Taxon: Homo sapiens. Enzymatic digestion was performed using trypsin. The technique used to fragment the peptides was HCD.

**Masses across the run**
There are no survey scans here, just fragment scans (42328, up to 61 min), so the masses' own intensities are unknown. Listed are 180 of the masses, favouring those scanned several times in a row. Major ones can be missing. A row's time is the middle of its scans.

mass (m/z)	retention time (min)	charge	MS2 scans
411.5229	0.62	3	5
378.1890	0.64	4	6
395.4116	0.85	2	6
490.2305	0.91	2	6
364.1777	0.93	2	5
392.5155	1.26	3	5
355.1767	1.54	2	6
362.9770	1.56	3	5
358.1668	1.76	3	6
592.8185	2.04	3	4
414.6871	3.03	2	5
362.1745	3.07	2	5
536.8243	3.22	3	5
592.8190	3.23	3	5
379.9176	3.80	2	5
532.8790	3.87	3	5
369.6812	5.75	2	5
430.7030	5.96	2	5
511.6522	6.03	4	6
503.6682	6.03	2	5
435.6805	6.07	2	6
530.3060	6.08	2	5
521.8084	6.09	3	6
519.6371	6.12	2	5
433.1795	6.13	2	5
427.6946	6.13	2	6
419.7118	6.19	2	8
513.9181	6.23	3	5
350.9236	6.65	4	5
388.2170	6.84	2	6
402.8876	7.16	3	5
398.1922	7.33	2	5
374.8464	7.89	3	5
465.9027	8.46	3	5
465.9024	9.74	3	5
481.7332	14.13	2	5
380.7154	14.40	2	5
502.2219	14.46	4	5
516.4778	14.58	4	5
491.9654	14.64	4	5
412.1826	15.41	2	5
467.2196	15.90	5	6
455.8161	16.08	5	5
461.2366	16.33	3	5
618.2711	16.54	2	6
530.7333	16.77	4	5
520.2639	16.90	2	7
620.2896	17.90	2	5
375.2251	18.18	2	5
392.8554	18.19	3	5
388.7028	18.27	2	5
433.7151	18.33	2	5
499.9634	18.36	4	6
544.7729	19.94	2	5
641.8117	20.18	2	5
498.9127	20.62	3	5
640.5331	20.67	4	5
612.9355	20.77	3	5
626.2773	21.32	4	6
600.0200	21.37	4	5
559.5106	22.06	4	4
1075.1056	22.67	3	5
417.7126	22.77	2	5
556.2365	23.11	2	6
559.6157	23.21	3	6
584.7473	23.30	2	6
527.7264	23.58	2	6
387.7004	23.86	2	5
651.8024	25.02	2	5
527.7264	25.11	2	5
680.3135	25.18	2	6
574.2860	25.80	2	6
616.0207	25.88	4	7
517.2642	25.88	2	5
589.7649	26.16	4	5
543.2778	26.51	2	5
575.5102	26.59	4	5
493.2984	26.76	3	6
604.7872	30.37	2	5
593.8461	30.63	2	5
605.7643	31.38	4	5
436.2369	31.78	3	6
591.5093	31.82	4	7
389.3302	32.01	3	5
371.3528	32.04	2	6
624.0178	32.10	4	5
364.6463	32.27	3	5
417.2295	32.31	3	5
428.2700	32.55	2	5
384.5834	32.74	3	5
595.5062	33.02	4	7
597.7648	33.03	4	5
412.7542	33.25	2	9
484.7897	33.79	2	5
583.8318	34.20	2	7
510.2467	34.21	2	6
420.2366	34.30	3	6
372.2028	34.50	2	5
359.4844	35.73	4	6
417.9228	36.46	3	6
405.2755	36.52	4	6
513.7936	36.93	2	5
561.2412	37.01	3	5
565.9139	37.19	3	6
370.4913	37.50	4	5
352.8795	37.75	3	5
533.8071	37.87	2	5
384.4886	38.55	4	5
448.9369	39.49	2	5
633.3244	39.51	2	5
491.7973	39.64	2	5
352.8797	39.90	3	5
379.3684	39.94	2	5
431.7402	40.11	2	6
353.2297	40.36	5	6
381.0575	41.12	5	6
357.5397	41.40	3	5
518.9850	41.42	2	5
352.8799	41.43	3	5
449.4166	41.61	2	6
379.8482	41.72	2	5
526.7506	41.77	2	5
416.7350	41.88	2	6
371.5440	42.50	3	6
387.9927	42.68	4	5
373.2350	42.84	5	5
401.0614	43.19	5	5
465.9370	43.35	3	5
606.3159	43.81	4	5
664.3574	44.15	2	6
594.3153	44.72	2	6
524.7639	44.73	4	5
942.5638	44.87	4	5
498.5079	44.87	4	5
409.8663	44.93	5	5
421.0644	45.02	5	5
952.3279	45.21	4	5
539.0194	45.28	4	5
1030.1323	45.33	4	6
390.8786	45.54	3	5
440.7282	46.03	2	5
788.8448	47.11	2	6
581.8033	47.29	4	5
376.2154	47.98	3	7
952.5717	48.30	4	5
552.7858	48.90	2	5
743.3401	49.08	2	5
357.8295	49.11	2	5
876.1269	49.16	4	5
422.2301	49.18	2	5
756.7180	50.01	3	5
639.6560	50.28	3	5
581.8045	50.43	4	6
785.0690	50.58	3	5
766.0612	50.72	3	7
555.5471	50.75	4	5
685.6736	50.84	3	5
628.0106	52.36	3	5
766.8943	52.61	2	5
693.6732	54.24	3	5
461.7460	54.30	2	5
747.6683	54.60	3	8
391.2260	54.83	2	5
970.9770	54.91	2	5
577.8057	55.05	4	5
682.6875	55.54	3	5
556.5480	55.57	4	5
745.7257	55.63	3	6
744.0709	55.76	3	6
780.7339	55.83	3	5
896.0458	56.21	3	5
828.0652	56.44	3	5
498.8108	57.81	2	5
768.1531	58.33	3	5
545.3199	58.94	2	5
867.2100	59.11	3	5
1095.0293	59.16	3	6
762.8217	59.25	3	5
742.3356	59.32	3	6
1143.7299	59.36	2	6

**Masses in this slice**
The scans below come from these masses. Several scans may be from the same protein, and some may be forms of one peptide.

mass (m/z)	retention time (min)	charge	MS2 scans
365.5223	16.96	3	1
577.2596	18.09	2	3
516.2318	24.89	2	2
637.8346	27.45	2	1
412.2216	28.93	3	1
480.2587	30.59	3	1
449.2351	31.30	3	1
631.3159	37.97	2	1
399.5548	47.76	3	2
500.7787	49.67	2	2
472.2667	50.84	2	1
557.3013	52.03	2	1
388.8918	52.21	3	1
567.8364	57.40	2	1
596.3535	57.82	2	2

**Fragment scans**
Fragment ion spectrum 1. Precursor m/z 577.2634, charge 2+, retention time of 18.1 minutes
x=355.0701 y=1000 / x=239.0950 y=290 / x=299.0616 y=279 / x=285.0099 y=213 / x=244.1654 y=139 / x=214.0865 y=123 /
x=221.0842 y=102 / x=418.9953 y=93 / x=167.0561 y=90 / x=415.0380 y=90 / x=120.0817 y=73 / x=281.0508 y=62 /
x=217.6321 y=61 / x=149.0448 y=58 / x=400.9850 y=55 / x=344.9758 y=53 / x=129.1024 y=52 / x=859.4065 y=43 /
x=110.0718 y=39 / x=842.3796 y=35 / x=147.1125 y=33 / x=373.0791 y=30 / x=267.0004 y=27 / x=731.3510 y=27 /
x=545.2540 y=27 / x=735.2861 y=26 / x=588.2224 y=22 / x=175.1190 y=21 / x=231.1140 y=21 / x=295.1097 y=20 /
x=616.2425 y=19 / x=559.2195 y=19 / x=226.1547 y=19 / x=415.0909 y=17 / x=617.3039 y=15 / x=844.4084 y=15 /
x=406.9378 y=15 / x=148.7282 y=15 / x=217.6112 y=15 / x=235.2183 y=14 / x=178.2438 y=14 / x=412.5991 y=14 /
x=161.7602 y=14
Top hit: FM[+15.9949]QNNC[+57.0215]VPK (prob. 0.90)
Assigned peaks:
- 147.1125: y1
- 244.1654: y2
- 617.3039: y5
- 731.3510: y6
- 859.4065: y7
- 295.1097: b2
- 129.1024: y1-H2O
- 226.1547: y2-H2O
- 842.3796: y7-NH3
- 231.1140: b2-CH4SO
- 120.0817: imm(F)

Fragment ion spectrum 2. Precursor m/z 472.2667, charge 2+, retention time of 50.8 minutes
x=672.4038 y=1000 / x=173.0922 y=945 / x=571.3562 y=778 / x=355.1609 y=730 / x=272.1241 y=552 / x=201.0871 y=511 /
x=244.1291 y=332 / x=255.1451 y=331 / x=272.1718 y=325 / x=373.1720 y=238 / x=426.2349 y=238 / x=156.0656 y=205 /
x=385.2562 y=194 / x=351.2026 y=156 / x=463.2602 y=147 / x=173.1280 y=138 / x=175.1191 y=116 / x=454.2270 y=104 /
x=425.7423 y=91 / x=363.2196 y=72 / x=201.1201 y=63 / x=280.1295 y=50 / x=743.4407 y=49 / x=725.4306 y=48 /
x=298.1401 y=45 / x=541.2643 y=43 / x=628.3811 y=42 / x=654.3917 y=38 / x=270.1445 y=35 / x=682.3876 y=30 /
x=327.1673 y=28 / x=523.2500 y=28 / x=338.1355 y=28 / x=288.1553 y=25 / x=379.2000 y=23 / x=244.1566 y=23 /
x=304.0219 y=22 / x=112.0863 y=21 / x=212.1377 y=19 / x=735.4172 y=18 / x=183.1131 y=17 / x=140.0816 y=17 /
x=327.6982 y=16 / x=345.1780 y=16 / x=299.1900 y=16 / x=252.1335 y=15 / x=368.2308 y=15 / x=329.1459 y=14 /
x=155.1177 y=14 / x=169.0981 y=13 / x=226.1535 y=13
Top hit: AEATVIPSR (prob. 0.95)
Assigned peaks:
- 175.1191: y1
- 571.3562: y5
- 672.4038: y6
- 743.4407: y7
- 201.0871: b2
- 272.1241: b3
- 373.1720: b4
- 654.3917: y6-H2O
- 327.6982: y6-H2O^2
- 725.4306: y7-H2O
- 363.2196: y7-H2O^2
- 355.1609: b4-H2O
- 454.2270: b5-H2O
- 173.0922: a2
- 244.1291: a3
- 345.1780: a4
- 463.2602: prec-H2O^2
- 112.0863: imm(R-NH3)

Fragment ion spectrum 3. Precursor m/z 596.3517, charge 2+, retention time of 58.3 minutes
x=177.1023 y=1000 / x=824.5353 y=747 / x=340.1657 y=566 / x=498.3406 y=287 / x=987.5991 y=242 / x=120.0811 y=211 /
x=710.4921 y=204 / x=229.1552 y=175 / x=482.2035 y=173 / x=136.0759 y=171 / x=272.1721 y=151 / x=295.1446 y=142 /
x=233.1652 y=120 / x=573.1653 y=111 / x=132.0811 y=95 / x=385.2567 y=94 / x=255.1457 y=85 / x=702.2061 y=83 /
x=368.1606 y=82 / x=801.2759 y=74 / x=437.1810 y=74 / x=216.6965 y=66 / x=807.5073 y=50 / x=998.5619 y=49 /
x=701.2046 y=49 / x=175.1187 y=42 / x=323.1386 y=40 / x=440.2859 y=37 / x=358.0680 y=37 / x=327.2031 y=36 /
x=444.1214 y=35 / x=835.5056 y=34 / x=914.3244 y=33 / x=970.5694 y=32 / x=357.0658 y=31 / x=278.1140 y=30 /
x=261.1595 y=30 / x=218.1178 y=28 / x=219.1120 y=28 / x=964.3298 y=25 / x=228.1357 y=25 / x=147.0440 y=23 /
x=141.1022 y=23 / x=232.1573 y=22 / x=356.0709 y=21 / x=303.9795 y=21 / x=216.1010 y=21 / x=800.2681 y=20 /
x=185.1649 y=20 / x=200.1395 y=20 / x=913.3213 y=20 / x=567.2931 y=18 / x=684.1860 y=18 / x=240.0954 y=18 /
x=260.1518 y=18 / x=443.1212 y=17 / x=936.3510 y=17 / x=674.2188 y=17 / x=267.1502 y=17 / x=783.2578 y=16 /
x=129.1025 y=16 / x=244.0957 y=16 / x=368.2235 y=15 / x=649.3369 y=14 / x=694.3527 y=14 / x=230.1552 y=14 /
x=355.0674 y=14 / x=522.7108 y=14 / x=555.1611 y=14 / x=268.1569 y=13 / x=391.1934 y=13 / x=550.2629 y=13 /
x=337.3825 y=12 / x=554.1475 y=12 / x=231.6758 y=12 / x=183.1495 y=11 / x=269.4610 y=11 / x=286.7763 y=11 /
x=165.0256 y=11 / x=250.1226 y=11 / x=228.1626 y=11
Top hit: [+57.0215]-FYNLVLLPR (prob. 0.90)
Assigned peaks:
- 175.1187: y1
- 272.1721: y2
- 385.2567: y3
- 498.3406: y4
- 710.4921: y6
- 824.5353: y7
- 987.5991: y8
- 368.1606: b2
- 482.2035: b3
- 694.3527: b5
- 255.1457: y2-NH3
- 807.5073: y7-NH3
- 970.5694: y8-NH3
- 177.1023: a1
- 340.1657: a2
- 200.1395: internal-NL-CO
- 228.1357: internal-NL
- 278.1140: internal-YN
- 327.2031: internal-NLV
- 440.2859: internal-NLVL
- 120.0811: imm(F)
- 136.0759: imm(Y)

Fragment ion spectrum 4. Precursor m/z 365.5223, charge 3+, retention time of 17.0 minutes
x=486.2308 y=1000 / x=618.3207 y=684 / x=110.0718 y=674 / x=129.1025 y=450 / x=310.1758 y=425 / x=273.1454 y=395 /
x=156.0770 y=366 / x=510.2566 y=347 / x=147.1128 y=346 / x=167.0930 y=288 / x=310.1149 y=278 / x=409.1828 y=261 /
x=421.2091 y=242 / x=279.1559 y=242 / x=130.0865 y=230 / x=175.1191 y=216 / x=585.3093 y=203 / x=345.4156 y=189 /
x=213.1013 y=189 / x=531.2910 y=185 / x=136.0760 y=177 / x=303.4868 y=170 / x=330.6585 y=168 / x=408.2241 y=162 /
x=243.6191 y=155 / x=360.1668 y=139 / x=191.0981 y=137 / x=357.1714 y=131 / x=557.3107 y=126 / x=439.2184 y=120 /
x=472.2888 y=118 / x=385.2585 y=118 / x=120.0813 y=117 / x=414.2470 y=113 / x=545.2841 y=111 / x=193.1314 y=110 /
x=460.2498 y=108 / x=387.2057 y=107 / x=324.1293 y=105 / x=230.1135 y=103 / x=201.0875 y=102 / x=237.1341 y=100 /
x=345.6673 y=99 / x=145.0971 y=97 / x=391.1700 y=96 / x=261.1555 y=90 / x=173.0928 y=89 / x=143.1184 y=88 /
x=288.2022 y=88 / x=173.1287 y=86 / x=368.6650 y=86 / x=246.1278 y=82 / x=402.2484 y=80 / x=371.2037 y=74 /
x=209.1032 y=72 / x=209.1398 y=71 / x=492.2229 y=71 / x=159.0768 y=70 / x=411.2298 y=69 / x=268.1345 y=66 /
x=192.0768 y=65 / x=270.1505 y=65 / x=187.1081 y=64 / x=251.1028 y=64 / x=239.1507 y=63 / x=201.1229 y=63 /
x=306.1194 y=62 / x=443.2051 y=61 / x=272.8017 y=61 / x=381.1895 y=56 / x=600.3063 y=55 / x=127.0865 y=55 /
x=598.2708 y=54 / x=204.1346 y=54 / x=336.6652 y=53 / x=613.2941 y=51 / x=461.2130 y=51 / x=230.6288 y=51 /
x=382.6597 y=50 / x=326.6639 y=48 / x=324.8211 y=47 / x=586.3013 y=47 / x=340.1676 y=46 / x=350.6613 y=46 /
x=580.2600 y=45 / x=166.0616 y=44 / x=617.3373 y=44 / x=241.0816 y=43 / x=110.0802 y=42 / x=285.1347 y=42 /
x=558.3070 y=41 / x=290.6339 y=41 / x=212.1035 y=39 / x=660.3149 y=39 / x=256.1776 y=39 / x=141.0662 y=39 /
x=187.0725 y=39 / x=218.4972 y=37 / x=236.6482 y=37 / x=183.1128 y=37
Top hit: VRDDVAEYK (prob. 0.99)
Assigned peaks:
- 147.1128: y1
- 310.1758: y2
- 439.2184: y3
- 510.2566: y4
- 256.1776: b2
- 371.2037: b3
- 486.2308: b4
- 243.6191: b4^2
- 129.1025: y1-H2O
- 130.0865: y1-NH3
- 421.2091: y3-H2O
- 239.1507: b2-NH3
- 136.0760: imm(Y)

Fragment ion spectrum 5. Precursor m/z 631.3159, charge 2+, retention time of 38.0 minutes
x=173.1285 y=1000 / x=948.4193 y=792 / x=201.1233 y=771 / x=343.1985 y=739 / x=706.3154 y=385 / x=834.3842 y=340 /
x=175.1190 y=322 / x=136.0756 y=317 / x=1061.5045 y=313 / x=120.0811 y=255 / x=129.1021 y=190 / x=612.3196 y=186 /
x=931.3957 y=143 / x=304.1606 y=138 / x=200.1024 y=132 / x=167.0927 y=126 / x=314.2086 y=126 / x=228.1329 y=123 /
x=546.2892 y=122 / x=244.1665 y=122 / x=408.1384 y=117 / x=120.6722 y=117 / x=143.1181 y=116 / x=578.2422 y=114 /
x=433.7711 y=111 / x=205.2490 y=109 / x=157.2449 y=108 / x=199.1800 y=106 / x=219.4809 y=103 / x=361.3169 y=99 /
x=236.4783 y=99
Top hit: SLLNQC[+57.0215]IEER (prob. 0.99)
Assigned peaks:
- 175.1190: y1
- 304.1606: y2
- 546.2892: y4
- 706.3154: y5
- 834.3842: y6
- 948.4193: y7
- 1061.5045: y8
- 201.1233: b2
- 314.2086: b3
- 931.3957: y7-NH3
- 173.1285: a2
- 228.1329: internal-LN

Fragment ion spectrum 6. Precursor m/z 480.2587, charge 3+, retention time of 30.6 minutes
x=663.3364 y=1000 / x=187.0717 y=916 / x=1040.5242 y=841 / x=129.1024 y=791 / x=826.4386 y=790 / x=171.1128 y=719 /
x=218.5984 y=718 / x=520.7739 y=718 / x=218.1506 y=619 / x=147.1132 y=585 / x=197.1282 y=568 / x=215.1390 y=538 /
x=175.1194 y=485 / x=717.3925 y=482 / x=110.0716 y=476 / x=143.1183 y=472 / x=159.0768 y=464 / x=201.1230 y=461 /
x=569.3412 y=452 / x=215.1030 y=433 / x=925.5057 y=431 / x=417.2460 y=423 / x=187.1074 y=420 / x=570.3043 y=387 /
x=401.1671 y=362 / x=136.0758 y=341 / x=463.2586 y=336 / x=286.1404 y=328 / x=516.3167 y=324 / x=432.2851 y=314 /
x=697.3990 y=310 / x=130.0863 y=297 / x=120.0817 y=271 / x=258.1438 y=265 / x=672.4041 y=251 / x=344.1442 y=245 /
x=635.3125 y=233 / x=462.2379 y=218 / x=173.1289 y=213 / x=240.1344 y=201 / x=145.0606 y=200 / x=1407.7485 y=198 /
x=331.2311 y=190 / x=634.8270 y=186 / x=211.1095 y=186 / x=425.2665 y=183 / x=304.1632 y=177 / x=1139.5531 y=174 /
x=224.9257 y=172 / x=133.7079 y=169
Top hit: IGEVDVEQHTLAK (prob. 0.99)
Assigned peaks:
- 147.1132: y1
- 218.1506: y2
- 331.2311: y3
- 432.2851: y4
- 569.3412: y5
- 697.3990: y6
- 826.4386: y7
- 925.5057: y8
- 463.2586: y8^2
- 1040.5242: y9
- 520.7739: y9^2
- 570.3043: y10^2
- 634.8270: y11^2
- 663.3364: y12^2
- 171.1128: b2
- 129.1024: y1-H2O
- 130.0863: y1-NH3
- 201.1230: y2-NH3
- 143.1183: a2
- 159.0768: internal-GE-CO
- 187.0717: internal-GE
- 187.1074: internal-VD-CO
- 197.1282: internal-TL-H2O
- 215.1030: internal-VD
- 215.1390: internal-TL
- 286.1404: internal-GEV
- 344.1442: internal-EVD
- 401.1671: internal-GEVD
- 110.0716: imm(H)

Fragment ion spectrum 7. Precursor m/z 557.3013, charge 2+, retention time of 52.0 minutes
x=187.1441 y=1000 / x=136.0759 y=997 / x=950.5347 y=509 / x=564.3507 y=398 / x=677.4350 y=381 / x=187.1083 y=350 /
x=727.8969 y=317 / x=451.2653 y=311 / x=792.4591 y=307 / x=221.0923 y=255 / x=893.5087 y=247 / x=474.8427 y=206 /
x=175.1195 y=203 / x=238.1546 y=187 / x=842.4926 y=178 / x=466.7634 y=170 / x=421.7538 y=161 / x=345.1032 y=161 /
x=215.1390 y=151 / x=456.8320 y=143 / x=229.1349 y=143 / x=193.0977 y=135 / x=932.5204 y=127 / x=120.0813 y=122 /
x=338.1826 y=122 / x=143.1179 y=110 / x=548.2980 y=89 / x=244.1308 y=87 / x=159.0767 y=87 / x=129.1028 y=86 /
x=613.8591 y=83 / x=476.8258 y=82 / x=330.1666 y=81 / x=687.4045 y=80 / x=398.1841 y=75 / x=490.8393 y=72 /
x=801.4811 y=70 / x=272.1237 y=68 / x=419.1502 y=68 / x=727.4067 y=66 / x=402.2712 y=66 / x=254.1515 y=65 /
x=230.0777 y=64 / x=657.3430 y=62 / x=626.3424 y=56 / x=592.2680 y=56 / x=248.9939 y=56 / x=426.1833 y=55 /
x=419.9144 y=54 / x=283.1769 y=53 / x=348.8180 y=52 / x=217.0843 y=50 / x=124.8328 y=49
Top hit: YGTDLLLYR (prob. 0.99)
Assigned peaks:
- 175.1195: y1
- 338.1826: y2
- 451.2653: y3
- 564.3507: y4
- 677.4350: y5
- 792.4591: y6
- 893.5087: y7
- 950.5347: y8
- 221.0923: b2
- 932.5204: y8-H2O
- 466.7634: y8-H2O^2
- 193.0977: a2
- 548.2980: prec-H2O^2
- 159.0767: internal-GT
- 217.0843: internal-TD
- 330.1666: internal-TDL
- 136.0759: imm(Y)

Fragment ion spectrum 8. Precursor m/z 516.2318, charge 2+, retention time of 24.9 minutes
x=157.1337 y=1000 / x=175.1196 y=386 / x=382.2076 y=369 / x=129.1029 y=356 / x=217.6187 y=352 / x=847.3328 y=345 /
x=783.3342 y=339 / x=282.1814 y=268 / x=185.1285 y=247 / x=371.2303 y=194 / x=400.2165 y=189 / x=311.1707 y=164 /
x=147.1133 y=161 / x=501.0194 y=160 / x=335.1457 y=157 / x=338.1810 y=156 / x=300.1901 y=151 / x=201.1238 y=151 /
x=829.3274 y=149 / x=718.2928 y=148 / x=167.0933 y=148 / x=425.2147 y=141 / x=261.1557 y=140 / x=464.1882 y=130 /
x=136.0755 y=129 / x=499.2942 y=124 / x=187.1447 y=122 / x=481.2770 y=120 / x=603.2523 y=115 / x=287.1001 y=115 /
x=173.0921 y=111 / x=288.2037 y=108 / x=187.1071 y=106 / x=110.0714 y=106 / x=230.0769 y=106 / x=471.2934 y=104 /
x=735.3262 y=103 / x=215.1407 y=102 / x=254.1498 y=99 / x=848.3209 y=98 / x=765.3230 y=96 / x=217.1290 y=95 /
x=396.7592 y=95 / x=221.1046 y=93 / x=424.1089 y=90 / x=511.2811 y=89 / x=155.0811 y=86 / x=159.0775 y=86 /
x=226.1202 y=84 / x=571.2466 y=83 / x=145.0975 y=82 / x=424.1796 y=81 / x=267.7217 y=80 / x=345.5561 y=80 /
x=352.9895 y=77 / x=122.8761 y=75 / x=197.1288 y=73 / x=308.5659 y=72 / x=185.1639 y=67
Top hit: AIEM[+15.9949]FM[+31.9898]NK (prob. 0.90)
Assigned peaks:
- 147.1133: y1
- 261.1557: y2
- 424.1796: y3
- 571.2466: y4
- 718.2928: y5
- 847.3328: y6
- 185.1285: b2
- 129.1029: y1-H2O
- 783.3342: y6-CH4SO
- 829.3274: y6-H2O
- 157.1337: a2

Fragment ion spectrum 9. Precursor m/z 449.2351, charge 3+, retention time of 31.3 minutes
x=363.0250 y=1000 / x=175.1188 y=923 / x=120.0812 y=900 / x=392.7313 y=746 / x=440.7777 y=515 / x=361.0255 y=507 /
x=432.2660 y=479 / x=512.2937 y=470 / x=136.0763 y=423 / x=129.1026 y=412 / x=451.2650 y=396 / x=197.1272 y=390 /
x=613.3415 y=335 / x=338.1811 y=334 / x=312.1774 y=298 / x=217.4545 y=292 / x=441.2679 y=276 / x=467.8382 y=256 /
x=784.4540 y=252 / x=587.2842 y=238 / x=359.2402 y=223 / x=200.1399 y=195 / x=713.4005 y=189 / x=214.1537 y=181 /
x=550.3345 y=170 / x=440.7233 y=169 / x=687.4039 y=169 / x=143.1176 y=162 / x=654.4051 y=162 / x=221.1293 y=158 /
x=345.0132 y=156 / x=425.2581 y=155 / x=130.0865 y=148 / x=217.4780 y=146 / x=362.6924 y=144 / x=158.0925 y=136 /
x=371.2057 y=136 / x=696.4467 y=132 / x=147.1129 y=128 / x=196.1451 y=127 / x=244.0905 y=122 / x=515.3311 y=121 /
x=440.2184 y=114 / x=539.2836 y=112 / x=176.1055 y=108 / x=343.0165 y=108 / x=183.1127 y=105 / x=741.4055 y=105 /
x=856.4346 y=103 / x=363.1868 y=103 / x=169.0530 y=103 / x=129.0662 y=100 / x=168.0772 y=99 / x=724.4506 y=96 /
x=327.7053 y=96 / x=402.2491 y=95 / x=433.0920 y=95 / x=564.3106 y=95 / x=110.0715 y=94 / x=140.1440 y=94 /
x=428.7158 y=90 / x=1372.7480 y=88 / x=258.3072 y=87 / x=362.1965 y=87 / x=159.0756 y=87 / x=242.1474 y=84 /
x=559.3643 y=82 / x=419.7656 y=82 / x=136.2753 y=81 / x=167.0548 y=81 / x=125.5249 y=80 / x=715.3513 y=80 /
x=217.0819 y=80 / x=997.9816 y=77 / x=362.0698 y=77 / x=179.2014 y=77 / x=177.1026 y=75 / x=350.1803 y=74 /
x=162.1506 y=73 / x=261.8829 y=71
Top hit: QLFTDQTSIHR (prob. 0.99)
Assigned peaks:
- 175.1188: y1
- 312.1774: y2
- 425.2581: y3
- 512.2937: y4
- 613.3415: y5
- 741.4055: y6
- 371.2057: y6^2
- 856.4346: y7
- 428.7158: y7^2
- 242.1474: b2
- 158.0925: y1-NH3
- 362.1965: y6-H2O^2
- 362.6924: y6-NH3^2
- 587.2842: b5-H2O
- 715.3513: b6-H2O
- 214.1537: a2
- 338.1811: internal-SIH
- 110.0715: imm(H)
- 120.0812: imm(F)

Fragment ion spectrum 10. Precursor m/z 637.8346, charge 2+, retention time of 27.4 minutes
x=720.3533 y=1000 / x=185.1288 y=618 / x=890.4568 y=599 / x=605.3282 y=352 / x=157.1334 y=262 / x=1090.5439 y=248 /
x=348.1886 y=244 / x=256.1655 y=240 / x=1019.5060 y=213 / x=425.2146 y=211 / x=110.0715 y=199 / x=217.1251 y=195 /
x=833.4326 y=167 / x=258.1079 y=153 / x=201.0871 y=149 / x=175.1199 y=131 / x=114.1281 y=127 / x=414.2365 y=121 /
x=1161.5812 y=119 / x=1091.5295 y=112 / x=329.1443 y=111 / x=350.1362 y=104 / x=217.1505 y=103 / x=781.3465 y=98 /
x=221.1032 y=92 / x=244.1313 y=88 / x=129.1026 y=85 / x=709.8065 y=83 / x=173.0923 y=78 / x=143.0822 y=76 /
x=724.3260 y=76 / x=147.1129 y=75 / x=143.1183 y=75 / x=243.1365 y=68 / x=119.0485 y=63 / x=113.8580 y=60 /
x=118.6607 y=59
Top hit: IAAEGIN[+0.9840]GTVGGSK (prob. 0.99)
Assigned peaks:
- 147.1129: y1
- 348.1886: y4
- 605.3282: y7
- 720.3533: y8
- 833.4326: y9
- 890.4568: y10
- 1019.5060: y11
- 1090.5439: y12
- 1161.5812: y13
- 185.1288: b2
- 256.1655: b3
- 129.1026: y1-H2O
- 157.1334: a2
- 143.0822: internal-AA
- 173.0923: internal-AE-CO
- 201.0871: internal-AE
- 258.1079: internal-AEG
- 329.1443: internal-AAEG

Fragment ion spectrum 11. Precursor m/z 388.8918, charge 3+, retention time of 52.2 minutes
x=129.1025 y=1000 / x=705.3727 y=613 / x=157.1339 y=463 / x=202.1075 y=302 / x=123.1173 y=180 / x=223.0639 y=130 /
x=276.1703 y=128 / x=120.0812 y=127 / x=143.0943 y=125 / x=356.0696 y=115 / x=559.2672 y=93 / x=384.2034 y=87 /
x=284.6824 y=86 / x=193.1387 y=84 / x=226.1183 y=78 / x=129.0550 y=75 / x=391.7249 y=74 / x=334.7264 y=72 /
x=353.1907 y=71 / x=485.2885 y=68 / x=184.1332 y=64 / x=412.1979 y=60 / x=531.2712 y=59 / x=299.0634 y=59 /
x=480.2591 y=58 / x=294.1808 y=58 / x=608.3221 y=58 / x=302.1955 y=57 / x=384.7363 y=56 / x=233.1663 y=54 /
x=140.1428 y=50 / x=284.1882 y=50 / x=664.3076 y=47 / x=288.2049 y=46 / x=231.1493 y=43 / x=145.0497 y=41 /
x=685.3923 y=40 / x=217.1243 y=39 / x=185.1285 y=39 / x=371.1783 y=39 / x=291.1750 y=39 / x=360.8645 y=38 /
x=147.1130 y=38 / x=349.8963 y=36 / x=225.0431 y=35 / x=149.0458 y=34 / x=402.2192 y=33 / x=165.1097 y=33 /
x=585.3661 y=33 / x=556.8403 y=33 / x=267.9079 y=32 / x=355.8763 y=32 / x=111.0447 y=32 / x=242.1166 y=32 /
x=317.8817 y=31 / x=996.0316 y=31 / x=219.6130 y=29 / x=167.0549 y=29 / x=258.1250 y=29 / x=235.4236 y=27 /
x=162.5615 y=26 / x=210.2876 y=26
Top hit: ALFKPGAWFK (prob. 0.99)
Assigned peaks:
- 147.1130: y1
- 294.1808: y2
- 480.2591: y3
- 608.3221: y5
- 705.3727: y6
- 353.1907: y6^2
- 185.1285: b2
- 129.1025: y1-H2O
- 276.1703: y2-H2O
- 157.1339: a2
- 226.1183: internal-PGA
- 412.1979: internal-PGAW
- 559.2672: internal-PGAWF
- 120.0812: imm(F)

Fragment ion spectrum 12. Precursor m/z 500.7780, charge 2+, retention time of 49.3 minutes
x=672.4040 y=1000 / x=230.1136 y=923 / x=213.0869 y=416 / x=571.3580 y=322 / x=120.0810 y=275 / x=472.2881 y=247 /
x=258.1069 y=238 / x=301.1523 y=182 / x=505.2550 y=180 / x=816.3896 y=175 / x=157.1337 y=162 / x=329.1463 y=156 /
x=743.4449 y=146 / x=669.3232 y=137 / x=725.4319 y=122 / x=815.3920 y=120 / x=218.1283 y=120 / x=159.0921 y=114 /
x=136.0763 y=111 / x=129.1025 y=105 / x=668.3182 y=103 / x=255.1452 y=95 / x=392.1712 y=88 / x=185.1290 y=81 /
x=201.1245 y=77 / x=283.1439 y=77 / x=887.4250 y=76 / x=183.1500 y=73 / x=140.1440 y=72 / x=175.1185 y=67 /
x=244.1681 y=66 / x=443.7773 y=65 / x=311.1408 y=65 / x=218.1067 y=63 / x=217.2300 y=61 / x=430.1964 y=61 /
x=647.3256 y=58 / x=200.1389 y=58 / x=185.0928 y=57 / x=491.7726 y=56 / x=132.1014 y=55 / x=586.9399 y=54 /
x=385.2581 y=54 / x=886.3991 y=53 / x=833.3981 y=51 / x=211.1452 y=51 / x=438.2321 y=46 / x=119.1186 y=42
Relative to scan 2, the neutral mass is about 57.02 Da heavier. Shared peaks include that scan's y1, y5, y6 and y7. Moved by the same mass: that scan's b2 to 258.1069, b3 to 329.1463, b4 to 430.1964.
Top hit: [+57.0215]-AEATVIPSR (prob. 0.60); or AE[+57.0215]ATVIPSR (prob. 0.15)
Assigned peaks (best match):
- 175.1185: y1
- 472.2881: y4
- 571.3580: y5
- 672.4040: y6
- 743.4449: y7
- 258.1069: b2
- 329.1463: b3
- 430.1964: b4
- 725.4319: y7-H2O
- 311.1408: b3-H2O
- 230.1136: a2
- 301.1523: a3
- 491.7726: prec-H2O^2
- 183.1500: internal-IP-CO
- 185.0928: internal-PS
- 201.1245: internal-TV
- 211.1452: internal-IP

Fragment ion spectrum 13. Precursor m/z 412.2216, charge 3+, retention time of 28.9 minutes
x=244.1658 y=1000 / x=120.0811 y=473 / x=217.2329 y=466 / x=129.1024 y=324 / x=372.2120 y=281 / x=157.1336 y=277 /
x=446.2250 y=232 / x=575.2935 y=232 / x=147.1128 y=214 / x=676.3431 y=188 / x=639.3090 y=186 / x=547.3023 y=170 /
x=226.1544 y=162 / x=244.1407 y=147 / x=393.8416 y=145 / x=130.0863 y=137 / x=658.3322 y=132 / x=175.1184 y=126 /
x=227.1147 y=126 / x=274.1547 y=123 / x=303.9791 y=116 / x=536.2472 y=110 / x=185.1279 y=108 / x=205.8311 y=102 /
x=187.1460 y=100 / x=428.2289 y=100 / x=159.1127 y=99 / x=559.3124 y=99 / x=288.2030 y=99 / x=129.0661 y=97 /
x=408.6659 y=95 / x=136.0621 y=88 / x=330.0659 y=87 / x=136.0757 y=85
Top hit: SRPSFTISDPK (prob. 0.99)
Assigned peaks:
- 147.1128: y1
- 244.1658: y2
- 446.2250: y4
- 559.3124: y5
- 244.1407: b2
- 428.2289: b4
- 575.2935: b5
- 676.3431: b6
- 129.1024: y1-H2O
- 130.0863: y1-NH3
- 226.1544: y2-H2O
- 227.1147: b2-NH3
- 658.3322: b6-H2O
- 547.3023: a5
- 120.0811: imm(F)

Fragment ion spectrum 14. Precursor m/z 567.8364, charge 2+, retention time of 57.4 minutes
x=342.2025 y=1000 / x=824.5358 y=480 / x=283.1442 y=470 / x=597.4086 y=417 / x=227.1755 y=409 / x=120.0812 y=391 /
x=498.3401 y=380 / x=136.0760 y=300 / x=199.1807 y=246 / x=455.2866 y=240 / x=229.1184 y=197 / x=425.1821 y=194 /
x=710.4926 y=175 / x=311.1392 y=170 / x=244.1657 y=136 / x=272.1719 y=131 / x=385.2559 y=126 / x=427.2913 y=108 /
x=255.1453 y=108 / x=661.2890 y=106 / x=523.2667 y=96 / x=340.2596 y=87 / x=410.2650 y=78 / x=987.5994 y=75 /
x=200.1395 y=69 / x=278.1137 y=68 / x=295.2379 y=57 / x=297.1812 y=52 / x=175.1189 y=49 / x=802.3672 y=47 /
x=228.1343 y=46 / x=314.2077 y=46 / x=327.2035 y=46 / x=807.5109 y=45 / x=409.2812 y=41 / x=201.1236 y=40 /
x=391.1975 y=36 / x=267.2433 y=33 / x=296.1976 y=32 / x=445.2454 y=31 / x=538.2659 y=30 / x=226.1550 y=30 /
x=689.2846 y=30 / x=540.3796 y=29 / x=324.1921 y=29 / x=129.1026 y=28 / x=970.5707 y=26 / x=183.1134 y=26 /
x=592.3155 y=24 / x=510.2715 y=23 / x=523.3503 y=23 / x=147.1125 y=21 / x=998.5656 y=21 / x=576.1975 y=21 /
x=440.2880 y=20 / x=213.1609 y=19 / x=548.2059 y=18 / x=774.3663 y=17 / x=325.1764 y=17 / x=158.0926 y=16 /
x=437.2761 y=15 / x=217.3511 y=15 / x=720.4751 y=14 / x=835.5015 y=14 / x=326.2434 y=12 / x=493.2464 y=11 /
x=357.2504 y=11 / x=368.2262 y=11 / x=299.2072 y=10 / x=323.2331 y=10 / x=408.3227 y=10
Compared with scan 3, the neutral mass is about 57.03 Da lighter. Shared peaks include scan 3's y1, y2, y3, y4, y6, y7 and y8. Moved by the same mass: that scan's b2 to 311.1392, b3 to 425.1821.
Top hit: FYNLVLLPR (prob. 0.99)
Assigned peaks:
- 175.1189: y1
- 272.1719: y2
- 385.2559: y3
- 498.3401: y4
- 597.4086: y5
- 299.2072: y5^2
- 710.4926: y6
- 824.5358: y7
- 987.5994: y8
- 311.1392: b2
- 425.1821: b3
- 538.2659: b4
- 158.0926: y1-NH3
- 255.1453: y2-NH3
- 368.2262: y3-NH3
- 807.5109: y7-NH3
- 970.5707: y8-NH3
- 283.1442: a2
- 510.2715: a4
- 199.1807: internal-LL-CO
- 200.1395: internal-NL-CO
- 213.1609: internal-LV
- 227.1755: internal-LL
- 228.1343: internal-NL
- 278.1137: internal-YN
- 326.2434: internal-LVL
- 327.2035: internal-NLV
- 391.1975: internal-YNL
- 440.2880: internal-NLVL
- 120.0812: imm(F)
- 136.0760: imm(Y)

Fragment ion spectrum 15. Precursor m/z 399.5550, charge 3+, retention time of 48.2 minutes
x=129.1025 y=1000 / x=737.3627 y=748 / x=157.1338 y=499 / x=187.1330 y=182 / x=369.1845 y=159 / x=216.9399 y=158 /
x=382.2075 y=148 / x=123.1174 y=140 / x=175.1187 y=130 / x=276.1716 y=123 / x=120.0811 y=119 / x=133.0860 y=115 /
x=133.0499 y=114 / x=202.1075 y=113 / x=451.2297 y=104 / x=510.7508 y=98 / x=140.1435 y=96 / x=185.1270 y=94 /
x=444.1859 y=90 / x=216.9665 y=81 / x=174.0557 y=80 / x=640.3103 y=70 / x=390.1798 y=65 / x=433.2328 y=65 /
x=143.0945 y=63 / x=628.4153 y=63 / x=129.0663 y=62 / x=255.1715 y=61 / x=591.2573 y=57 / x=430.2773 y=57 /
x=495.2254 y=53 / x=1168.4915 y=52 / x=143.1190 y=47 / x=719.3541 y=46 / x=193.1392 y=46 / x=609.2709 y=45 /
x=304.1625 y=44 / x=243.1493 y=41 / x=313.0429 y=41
Top hit: ALFKPGAW[+31.9898]FK (prob. 0.40)
Assigned peaks:
- 640.3103: y5
- 737.3627: y6
- 369.1845: y6^2
- 433.2328: y7^2
- 185.1270: b2
- 129.1025: y1-H2O
- 276.1716: y2-H2O
- 495.2254: y3-NH3
- 157.1338: a2
- 444.1859: internal-PGAW[+31.9898]
- 591.2573: internal-PGAW[+31.9898]F
- 120.0811: imm(F)

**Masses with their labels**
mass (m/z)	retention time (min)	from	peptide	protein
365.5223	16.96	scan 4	VRDDVAEYK	BYSL
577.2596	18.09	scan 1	FM[+15.9949]QNNC[+57.0215]VPK	CCNB1
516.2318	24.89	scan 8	AIEM[+15.9949]FM[+31.9898]NK	BYSL
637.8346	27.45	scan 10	IAAEGIN[+0.9840]GTVGGSK	TSTD2
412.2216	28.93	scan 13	SRPSFTISDPK	TSEN2
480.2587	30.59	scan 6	IGEVDVEQHTLAK	CCNB1
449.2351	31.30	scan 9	QLFTDQTSIHR	TSTD2
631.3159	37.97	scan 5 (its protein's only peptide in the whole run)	SLLNQC[+57.0215]IEER	TOE1 (rests on one peptide)
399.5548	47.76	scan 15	ALFKPGAW[+31.9898]FK (only a guess)	BYSL, if the peptide is right
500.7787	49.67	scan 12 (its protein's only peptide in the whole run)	[+57.0215]-AEATVIPSR (uncertain)	MS4A10, if the peptide is right (rests on one peptide)
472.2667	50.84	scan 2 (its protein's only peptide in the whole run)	AEATVIPSR	MS4A10 (rests on one peptide)
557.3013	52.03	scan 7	YGTDLLLYR	TSEN2
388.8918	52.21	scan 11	ALFKPGAWFK	BYSL
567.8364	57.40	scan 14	FYNLVLLPR	BYSL
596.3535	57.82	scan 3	[+57.0215]-FYNLVLLPR	BYSL

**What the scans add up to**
- Scans 1 and 6: 2 peptides of G2/mitotic-specific cyclin-B1 (CCNB1, P14635). These scans cover residues 233-241 and 312-324 of its 433 residues.
- Scans 3, 4, 8, 11 and 14: 4 peptides of Bystin (BYSL, Q13895). These scans cover residues 132-139, 249-266 and 279-288 of its 437 residues. Scan 15 may belong here too.
- Scans 7 and 13: 2 peptides of tRNA-splicing endonuclease subunit Sen2 (TSEN2, Q8NCE0). These scans cover residues 74-84 and 362-370 of its 465 residues.
- Scans 9 and 10: 2 peptides of Thiosulfate sulfurtransferase/rhodanese-like domain-containing protein 2 (TSTD2, Q5T7W7). These scans cover residues 84-94 and 204-217 of its 516 residues.